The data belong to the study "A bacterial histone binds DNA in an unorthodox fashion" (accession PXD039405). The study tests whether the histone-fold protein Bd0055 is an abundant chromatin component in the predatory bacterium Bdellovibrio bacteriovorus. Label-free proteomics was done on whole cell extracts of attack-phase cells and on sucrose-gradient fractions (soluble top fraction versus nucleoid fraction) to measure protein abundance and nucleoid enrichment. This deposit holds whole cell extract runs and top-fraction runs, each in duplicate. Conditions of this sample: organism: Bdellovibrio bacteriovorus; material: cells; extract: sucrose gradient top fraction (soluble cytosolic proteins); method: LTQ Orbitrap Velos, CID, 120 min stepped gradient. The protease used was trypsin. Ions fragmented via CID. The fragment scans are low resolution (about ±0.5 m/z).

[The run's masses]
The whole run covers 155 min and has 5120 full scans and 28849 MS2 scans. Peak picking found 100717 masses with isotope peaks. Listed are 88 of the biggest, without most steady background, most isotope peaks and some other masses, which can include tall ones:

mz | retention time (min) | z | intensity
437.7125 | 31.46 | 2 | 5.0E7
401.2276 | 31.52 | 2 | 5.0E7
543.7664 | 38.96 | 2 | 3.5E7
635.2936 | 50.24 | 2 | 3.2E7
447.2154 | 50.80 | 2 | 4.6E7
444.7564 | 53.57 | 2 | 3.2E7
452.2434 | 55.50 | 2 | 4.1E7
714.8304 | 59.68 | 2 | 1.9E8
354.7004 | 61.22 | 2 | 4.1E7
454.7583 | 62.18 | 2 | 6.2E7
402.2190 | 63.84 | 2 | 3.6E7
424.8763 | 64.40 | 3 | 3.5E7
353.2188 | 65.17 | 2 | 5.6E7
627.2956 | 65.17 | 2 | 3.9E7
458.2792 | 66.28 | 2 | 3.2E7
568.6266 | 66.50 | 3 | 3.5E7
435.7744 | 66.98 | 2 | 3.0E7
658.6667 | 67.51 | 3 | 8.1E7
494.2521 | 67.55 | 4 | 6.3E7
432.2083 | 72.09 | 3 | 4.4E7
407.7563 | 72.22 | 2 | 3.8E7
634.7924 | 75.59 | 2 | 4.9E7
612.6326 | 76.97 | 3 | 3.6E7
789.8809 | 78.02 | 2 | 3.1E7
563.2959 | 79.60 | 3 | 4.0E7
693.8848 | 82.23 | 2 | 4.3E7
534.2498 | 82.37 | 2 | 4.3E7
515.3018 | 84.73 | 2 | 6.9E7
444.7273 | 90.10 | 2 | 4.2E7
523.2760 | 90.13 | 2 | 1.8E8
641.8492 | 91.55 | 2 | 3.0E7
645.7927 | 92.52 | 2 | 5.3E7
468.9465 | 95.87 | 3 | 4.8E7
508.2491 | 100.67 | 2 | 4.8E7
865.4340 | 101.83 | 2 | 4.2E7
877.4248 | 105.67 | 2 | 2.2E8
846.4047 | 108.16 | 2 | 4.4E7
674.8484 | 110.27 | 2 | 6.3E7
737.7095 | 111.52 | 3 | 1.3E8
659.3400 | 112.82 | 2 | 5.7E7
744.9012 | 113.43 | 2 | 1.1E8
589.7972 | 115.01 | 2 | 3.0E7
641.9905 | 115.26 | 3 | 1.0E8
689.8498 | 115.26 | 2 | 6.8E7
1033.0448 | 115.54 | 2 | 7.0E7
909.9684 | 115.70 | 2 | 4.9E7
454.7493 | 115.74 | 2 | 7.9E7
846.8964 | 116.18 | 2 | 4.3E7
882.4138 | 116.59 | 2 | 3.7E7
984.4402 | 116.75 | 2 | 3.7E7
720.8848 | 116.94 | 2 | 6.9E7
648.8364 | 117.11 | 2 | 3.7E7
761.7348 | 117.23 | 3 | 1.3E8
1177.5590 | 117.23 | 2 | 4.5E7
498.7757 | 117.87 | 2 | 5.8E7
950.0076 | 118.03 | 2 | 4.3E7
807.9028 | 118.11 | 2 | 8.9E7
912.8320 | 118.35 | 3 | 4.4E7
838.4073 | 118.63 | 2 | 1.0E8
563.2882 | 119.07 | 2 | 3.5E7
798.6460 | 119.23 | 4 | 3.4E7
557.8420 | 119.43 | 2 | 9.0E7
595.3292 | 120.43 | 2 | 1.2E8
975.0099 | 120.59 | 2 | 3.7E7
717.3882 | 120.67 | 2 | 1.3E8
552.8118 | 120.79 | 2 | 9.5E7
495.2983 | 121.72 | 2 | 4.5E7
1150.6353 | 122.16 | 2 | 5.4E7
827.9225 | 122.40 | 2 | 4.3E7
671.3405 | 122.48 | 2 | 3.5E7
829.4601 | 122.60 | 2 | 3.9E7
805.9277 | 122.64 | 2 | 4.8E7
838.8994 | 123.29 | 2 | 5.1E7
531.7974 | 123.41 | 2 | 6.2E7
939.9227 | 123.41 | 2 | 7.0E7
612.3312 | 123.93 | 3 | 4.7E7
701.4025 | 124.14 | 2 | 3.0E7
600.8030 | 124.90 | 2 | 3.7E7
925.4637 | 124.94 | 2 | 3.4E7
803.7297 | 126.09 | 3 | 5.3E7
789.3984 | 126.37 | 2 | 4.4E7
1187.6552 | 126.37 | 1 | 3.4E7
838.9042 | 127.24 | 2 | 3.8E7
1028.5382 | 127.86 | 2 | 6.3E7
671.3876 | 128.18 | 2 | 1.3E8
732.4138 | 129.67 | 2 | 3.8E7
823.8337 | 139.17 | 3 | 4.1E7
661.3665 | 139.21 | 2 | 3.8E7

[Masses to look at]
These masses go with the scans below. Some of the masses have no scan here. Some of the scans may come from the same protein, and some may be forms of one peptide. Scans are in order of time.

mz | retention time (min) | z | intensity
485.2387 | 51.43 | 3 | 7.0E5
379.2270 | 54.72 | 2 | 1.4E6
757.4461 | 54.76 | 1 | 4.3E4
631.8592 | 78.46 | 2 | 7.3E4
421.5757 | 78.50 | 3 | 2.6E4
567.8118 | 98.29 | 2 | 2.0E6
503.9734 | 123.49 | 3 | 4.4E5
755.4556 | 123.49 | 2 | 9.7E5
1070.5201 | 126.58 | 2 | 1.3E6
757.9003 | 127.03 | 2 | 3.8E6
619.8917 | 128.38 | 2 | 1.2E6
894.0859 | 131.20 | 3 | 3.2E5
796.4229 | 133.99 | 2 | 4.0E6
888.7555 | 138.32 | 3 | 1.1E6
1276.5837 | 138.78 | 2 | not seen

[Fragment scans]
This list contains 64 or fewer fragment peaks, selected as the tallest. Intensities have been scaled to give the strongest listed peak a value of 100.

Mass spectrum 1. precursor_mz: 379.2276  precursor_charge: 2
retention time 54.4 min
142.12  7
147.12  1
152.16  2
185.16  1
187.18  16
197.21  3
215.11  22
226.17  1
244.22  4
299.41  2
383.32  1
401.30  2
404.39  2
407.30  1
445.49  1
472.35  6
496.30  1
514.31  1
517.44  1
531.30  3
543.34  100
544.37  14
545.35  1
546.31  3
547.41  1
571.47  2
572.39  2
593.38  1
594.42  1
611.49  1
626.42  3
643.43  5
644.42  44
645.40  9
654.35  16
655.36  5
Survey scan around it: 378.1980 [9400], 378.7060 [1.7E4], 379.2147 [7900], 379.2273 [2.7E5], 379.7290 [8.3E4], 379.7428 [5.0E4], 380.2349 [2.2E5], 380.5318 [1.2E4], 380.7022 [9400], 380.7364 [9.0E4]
Peptide candidates:
#1 ITADLPK (0.99)
Marked peaks:
ion	m/z
y2	244.22
y4	472.35
y5	543.34
y6	644.42
b2	215.11
b4	401.30
y6-H2O	626.42
b2-H2O	197.21
a2	187.18
y5 isotope	544.37
y6 isotope	645.40

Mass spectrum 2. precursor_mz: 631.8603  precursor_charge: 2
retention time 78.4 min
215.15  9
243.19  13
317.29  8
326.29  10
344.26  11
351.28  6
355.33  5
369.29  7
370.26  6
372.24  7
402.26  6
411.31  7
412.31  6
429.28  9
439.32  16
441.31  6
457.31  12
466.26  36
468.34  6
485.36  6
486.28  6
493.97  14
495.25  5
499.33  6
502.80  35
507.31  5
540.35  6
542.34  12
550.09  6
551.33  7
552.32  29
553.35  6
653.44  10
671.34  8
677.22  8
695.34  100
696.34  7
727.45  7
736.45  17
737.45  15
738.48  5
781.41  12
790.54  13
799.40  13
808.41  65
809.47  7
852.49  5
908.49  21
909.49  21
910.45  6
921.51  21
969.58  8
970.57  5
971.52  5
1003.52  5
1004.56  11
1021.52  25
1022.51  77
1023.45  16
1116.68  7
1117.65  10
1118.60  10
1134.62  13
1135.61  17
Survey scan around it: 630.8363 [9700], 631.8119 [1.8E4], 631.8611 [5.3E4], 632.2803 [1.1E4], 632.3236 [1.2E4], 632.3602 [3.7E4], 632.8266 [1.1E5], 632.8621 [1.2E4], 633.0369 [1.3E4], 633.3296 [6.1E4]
Peptide candidates:
#1 KLLGDGSQFGIK (0.99)
Marked peaks:
ion	m/z
y3	317.29
y7	736.45
y9	908.49
y10	1021.52
y11	1134.62
b3	355.33
b4	412.31
b7	671.34
b8	799.40
y2-NH3	243.19
y10-NH3	1004.56
y11-NH3	1117.65
b7-H2O	653.44
b8-H2O	781.41
a5	499.33

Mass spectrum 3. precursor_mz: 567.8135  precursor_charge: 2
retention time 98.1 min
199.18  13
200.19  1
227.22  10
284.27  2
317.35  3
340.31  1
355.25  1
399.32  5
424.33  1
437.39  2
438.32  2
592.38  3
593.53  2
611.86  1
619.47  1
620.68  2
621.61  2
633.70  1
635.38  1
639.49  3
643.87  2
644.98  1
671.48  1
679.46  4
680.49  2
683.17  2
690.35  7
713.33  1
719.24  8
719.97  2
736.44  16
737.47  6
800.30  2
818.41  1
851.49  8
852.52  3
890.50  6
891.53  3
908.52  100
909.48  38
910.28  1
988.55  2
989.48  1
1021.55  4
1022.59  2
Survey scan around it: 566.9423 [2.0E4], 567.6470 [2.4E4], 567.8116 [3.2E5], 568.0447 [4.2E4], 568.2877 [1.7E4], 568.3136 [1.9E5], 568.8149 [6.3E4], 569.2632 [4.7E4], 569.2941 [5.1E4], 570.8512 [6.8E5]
Compared with scan 2, this peptide measures about 128.09 Da lighter. Shared peaks include scan 2's y3, y7, y9 and y10. Moved by the same mass: that scan's b3 to 227.22 (b2 here).
Peptide candidates:
#1 LLGDGSQFGIK (0.99)
Marked peaks:
ion	m/z
y3	317.35
y5	592.38
y6	679.46
y7	736.44
y8	851.49
y9	908.52
y10	1021.55
b2	227.22
b4	399.32
b8	818.41
b10	988.55
y9-H2O	890.50
b5-H2O	438.32
a2	199.18
y6 isotope	680.49
y7 isotope	737.47
y8 isotope	852.52
y9 isotope	909.48
b10 isotope	989.48
y10 isotope	1022.59

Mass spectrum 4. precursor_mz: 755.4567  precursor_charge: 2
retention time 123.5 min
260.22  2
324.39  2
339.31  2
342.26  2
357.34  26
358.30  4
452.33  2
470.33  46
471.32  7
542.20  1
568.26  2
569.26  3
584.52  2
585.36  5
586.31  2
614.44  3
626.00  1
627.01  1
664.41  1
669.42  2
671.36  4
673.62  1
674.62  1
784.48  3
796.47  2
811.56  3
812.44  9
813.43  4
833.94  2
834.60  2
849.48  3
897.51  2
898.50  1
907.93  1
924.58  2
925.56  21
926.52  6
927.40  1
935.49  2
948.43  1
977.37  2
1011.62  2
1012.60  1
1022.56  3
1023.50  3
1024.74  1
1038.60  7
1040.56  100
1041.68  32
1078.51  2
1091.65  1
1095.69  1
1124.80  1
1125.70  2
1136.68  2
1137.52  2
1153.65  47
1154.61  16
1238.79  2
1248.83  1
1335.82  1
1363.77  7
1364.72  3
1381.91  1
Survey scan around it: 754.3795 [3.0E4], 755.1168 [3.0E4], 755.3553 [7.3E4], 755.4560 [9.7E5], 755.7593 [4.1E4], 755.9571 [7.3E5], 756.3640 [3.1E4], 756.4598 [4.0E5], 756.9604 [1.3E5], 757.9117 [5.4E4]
Peptide candidates:
#1 DRNLSLILDIPLK (0.99)
Marked peaks:
ion	m/z
y2	260.22
y3	357.34
y4	470.33
y5	585.36
y7	811.56
y8	924.58
y11	1238.79
b7	812.44
b8	925.56
b9	1040.56
b10	1153.65
b12	1363.77
y3-H2O	339.31
y4-H2O	452.33
b5-NH3	569.26
b9-H2O	1022.56
b9-NH3	1023.50
b10-NH3	1136.68
a6	671.36
a7	784.48
b7 isotope	813.43
b8 isotope	926.52
b9 isotope	1041.68
b10-NH3 isotope	1137.52
b10 isotope	1154.61
b12 isotope	1364.72

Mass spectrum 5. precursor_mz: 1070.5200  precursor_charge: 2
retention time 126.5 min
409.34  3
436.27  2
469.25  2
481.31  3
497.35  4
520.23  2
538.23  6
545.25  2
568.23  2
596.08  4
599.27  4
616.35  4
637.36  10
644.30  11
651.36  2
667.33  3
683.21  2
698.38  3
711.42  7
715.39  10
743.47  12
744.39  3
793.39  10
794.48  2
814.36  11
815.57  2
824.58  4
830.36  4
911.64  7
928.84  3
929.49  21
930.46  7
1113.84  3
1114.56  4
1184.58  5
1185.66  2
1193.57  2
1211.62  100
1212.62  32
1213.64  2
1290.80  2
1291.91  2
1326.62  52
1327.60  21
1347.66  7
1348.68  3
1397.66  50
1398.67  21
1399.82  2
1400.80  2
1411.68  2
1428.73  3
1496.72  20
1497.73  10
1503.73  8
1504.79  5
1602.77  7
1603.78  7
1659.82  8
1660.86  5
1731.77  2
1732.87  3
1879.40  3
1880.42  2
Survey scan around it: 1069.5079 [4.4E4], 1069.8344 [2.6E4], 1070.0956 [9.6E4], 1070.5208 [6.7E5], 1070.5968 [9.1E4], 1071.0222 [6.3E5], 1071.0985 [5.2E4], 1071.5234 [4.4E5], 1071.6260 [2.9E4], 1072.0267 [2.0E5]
Peptide candidates:
#1 VFAYYVADPSAYGVVEFDK (0.99)
Marked peaks:
ion	m/z
y3	409.34
y4	538.23
y5	637.36
y7	793.39
y10	1114.56
y11	1211.62
y12	1326.62
y13	1397.66
y14	1496.72
y15	1659.82
y15++	830.36
b4	481.31
b5	644.30
b6	743.47
b7	814.36
b8	929.49
b11	1184.58
b12	1347.66
b14	1503.73
b15	1602.77
b16	1731.77
y4-H2O	520.23
y11-H2O	1193.57
a5	616.35
a6	715.39
b6 isotope	744.39
y7 isotope	794.48
b8 isotope	930.46
b11 isotope	1185.66
y11 isotope	1212.62
y12 isotope	1327.60
b12 isotope	1348.68
y13 isotope	1398.67
y14 isotope	1497.73
b14 isotope	1504.79
b15 isotope	1603.78
y15 isotope	1660.86
b16 isotope	1732.87

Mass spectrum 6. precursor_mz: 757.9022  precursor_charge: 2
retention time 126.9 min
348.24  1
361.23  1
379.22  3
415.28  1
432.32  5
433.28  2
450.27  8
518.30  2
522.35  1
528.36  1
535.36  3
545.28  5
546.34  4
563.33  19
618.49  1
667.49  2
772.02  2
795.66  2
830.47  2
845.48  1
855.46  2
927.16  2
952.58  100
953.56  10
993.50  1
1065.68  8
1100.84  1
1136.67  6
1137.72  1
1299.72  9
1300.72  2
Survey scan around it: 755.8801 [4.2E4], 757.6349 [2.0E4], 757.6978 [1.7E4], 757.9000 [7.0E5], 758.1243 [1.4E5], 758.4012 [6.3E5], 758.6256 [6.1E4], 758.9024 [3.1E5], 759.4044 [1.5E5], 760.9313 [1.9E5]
Peptide candidates:
#1 SQYAIPGLYLFDK (0.99)
Marked peaks:
ion	m/z
y4	522.35
y8	952.58
y9	1065.68
y10	1136.67
y11	1299.72
b3	379.22
b4	450.27
b5	563.33
b8	830.47
b9	993.50
b3-H2O	361.23
b4-H2O	432.32
b5-H2O	545.28
a5	535.36
y8 isotope	953.56
y10 isotope	1137.72
y11 isotope	1300.72

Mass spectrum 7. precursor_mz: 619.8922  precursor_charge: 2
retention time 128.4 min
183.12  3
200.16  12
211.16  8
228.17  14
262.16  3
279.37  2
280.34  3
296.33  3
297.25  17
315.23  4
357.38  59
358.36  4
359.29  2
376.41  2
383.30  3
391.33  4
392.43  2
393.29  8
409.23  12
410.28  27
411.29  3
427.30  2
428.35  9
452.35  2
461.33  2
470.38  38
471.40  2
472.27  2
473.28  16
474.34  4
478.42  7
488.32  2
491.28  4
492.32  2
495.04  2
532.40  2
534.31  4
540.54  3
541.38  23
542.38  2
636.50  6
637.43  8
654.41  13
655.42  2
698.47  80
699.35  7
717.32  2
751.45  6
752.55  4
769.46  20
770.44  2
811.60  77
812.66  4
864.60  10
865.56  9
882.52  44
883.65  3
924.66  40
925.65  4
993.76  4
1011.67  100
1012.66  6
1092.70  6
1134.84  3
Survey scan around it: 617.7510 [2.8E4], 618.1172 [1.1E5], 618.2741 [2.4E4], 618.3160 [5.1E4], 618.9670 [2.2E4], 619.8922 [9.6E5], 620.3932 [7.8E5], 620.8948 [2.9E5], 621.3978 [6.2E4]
Compared with scan 4, the neutral mass is about 271.13 Da lighter. Recurring here: that scan's y3, y4, y7 and y8. Shifted by that mass: scan 4's b7 to 541.38 (b5 here), b8 to 654.41 (b6 here), b9 to 769.46 (b7 here), b10 to 882.52 (b8 here), b12 to 1092.70 (b10 here).
Peptide candidates:
#1 NLSLILDIPLK (0.99)
Marked peaks:
ion	m/z
y3	357.38
y4	470.38
y6	698.47
y7	811.60
y8	924.66
y9	1011.67
b2	228.17
b3	315.23
b4	428.35
b5	541.38
b6	654.41
b7	769.46
b8	882.52
b10	1092.70
y4-H2O	452.35
y9-H2O	993.76
b2-NH3	211.16
b3-H2O	297.25
b4-H2O	410.28
b6-H2O	636.50
b6-NH3	637.43
b7-H2O	751.45
b8-H2O	864.60
a2	200.16
y3 isotope	358.36
y4 isotope	471.40
b5 isotope	542.38
b6 isotope	655.42
y6 isotope	699.35
b7 isotope	770.44
y7 isotope	812.66
b8 isotope	883.65
y8 isotope	925.65
y9 isotope	1012.66

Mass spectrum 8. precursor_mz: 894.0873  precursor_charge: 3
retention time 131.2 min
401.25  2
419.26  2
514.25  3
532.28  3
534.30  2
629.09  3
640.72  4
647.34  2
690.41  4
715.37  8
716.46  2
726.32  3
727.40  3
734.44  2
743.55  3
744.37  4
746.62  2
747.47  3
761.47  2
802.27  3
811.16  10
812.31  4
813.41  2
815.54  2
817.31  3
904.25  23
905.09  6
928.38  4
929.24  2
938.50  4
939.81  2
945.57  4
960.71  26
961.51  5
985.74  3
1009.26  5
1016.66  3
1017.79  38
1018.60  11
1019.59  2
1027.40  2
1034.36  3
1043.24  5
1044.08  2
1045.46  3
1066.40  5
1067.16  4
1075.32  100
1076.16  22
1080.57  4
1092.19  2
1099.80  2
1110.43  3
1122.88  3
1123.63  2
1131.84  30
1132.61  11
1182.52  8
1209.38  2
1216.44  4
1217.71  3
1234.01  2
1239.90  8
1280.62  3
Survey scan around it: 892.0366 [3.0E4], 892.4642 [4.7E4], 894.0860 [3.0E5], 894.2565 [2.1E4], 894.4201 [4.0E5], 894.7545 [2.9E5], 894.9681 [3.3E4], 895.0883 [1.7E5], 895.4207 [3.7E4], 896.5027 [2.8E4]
Peptide candidates:
#1 SDDTLDNLADQLVAEAAGM[Oxidation]AESSGRK (0.99)
Marked peaks:
ion	m/z
y5	534.30
y7	734.44
y9	938.50
y11	1080.57
y13	1280.62
y14++	690.41
y16++	811.16
y18++	904.25
y19++	960.71
y20++	1017.79
y21++	1075.32
y22++	1131.84
y23++	1182.52
b4	419.26
b5	532.28
b6	647.34
b7	761.47
b9	945.57
b4-H2O	401.25
b5-H2O	514.25
b7-NH3	744.37

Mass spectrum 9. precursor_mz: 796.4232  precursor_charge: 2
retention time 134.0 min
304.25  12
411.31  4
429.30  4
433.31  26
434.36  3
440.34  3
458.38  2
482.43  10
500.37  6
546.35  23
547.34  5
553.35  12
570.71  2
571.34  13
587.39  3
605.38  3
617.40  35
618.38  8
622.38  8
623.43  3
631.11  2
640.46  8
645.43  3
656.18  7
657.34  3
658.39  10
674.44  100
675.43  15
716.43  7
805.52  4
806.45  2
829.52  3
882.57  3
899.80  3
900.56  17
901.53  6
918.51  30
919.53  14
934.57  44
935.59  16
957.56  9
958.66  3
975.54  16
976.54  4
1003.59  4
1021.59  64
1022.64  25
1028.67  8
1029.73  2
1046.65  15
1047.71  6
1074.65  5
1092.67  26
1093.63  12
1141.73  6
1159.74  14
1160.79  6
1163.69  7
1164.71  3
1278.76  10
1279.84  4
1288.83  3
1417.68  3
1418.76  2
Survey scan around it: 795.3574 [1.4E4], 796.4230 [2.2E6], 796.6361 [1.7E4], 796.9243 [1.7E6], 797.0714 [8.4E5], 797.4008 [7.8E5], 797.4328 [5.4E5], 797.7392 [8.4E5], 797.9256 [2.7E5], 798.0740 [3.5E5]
Peptide candidates:
#1 SLLDAASFIGAIEER (0.99)
Marked peaks:
ion	m/z
y2	304.25
y3	433.31
y4	546.35
y5	617.40
y6	674.44
y8	934.57
y9	1021.59
y10	1092.67
y11	1163.69
y12	1278.76
b4	429.30
b5	500.37
b6	571.34
b7	658.39
b8	805.52
b9	918.51
b10	975.54
b11	1046.65
b12	1159.74
b13	1288.83
b14	1417.68
y9-H2O	1003.59
y10-H2O	1074.65
b4-H2O	411.31
b5-H2O	482.43
b6-H2O	553.35
b9-H2O	900.56
b10-H2O	957.56
b11-H2O	1028.67
b12-H2O	1141.73
y3 isotope	434.36
y4 isotope	547.34
y5 isotope	618.38
y6 isotope	675.43
b8 isotope	806.45
b9-H2O isotope	901.53
b9 isotope	919.53
y8 isotope	935.59
b10-H2O isotope	958.66
b10 isotope	976.54
y9 isotope	1022.64
b11-H2O isotope	1029.73
b11 isotope	1047.71
y10 isotope	1093.63
b12 isotope	1160.79
y11 isotope	1164.71
y12 isotope	1279.84
b14 isotope	1418.76

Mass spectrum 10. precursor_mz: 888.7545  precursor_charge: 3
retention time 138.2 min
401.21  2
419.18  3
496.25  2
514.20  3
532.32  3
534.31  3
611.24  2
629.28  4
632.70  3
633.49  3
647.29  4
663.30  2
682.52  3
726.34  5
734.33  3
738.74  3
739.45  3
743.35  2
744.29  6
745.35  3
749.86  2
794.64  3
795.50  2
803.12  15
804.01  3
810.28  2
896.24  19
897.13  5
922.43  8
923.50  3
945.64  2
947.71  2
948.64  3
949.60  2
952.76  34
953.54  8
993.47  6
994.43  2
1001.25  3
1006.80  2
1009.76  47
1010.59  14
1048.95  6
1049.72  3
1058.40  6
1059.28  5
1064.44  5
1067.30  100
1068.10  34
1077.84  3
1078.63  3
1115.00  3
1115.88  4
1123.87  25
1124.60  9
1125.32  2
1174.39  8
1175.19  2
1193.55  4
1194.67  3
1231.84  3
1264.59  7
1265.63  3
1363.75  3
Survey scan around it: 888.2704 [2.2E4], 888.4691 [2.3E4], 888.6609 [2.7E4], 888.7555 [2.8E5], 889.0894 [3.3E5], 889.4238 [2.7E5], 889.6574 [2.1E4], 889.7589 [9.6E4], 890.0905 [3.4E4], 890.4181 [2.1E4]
Compared with scan 8, this peptide measures about 16.00 Da lighter. Shared peaks include that scan's b4, b5, b6, y5 and y7. Moved by the same mass, divided by the ion's charge: that scan's y9 to 922.43, y11 to 1064.44, y13 to 1264.59, y14++ to 682.52, y16++ to 803.12.
Peptide candidates:
#1 SDDTLDNLADQLVAEAAGMAESSGRK (0.99)
Marked peaks:
ion	m/z
y5	534.31
y6	663.30
y7	734.33
y9	922.43
y10	993.47
y11	1064.44
y12	1193.55
y13	1264.59
y13++	632.70
y14	1363.75
y14++	682.52
y16++	803.12
y18++	896.24
y19++	952.76
y20++	1009.76
y21++	1067.30
y22++	1123.87
b4	419.18
b5	532.32
b6	647.29
b4-H2O	401.21
b5-H2O	514.20
b7-NH3	744.29
b7-NH3 isotope	745.35
y9 isotope	923.50
y10 isotope	994.43
y12 isotope	1194.67
y13 isotope	1265.63

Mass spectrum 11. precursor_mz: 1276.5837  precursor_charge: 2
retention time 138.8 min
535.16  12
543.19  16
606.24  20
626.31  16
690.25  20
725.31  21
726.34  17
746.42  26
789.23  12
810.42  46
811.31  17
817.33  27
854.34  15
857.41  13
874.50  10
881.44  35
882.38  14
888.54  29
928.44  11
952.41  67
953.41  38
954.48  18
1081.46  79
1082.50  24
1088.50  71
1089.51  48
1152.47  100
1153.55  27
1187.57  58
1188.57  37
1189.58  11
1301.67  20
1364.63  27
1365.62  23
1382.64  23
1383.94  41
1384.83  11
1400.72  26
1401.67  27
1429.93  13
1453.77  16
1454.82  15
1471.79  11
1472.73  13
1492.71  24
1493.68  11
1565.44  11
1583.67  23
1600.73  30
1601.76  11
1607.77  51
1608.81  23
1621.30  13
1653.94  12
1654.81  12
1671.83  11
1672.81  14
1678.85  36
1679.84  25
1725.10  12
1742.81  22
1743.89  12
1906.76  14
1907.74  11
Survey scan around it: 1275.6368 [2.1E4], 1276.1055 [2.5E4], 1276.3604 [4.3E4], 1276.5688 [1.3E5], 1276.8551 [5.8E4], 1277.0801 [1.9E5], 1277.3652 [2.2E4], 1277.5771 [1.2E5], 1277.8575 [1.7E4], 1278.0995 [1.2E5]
Relative to scan 8, this peptide measures about 128.09 Da lighter. Shifted by that mass, divided by the ion's charge: scan 8's y7 to 606.24 (y6 here), y9 to 810.42 (y8 here), y11 to 952.41 (y10 here), y13 to 1152.47 (y12 here), y14++ to 626.31 (y13++ here).
Peptide candidates:
#1 SDDTLDNLADQLVAEAAGM[Oxidation]AESSGR (0.99)
Marked peaks:
ion	m/z
y5	535.16
y6	606.24
y8	810.42
y9	881.44
y10	952.41
y11	1081.46
y12	1152.47
y13++	626.31
y14	1364.63
y15	1492.71
y16	1607.77
y17	1678.85
b8	874.50
b12	1301.67
b13	1400.72
b14	1471.79
b15	1600.73
b16	1671.83
b17	1742.81
b8-NH3	857.41
b9-NH3	928.44
b13-H2O	1382.64
b14-H2O	1453.77
b15-NH3	1583.67
y8 isotope	811.31
y9 isotope	882.38
y10 isotope	953.41
y11 isotope	1082.50
y12 isotope	1153.55
y14 isotope	1365.62
b13 isotope	1401.67
b14-H2O isotope	1454.82
y15 isotope	1493.68
b15 isotope	1601.76
y16 isotope	1608.81
b16 isotope	1672.81
y17 isotope	1679.84
b17 isotope	1743.89

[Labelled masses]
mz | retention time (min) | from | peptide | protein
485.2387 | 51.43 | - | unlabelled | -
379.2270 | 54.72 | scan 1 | ITADLPK | rfbA
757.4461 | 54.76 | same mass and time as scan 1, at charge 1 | ITADLPK | rfbA
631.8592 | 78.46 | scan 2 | KLLGDGSQFGIK | rfbA
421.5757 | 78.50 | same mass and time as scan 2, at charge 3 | KLLGDGSQFGIK | rfbA
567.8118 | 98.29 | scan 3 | LLGDGSQFGIK | rfbA
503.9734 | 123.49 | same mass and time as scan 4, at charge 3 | DRNLSLILDIPLK | fliN
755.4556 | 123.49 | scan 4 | DRNLSLILDIPLK | fliN
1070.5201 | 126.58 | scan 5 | VFAYYVADPSAYGVVEFDK | rfbA
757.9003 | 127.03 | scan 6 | SQYAIPGLYLFDK | rfbA
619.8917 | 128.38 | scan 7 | NLSLILDIPLK | fliN
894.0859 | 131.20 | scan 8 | SDDTLDNLADQLVAEAAGM[Oxidation]AESSGRK | fliN
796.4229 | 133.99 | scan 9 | SLLDAASFIGAIEER | rfbA
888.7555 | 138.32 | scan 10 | SDDTLDNLADQLVAEAAGMAESSGRK | fliN
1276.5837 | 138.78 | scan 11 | SDDTLDNLADQLVAEAAGM[Oxidation]AESSGR | fliN

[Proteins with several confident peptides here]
- Scans 1, 2, 3, 5, 6 and 9: 6 peptides of Glucose-1-phosphate thymidylyltransferase (rfbA, Q6MLY3). These scans cover residues 63-74, 136-154, 171-183, 234-248 and 274-280 of its 295 residues.
- Scans 4, 7, 8, 10 and 11: 4 peptides of Flagellar motor switch protein FliN (fliN, Q6MI47). These scans cover residues 2-27 and 37-49 of its 122 residues.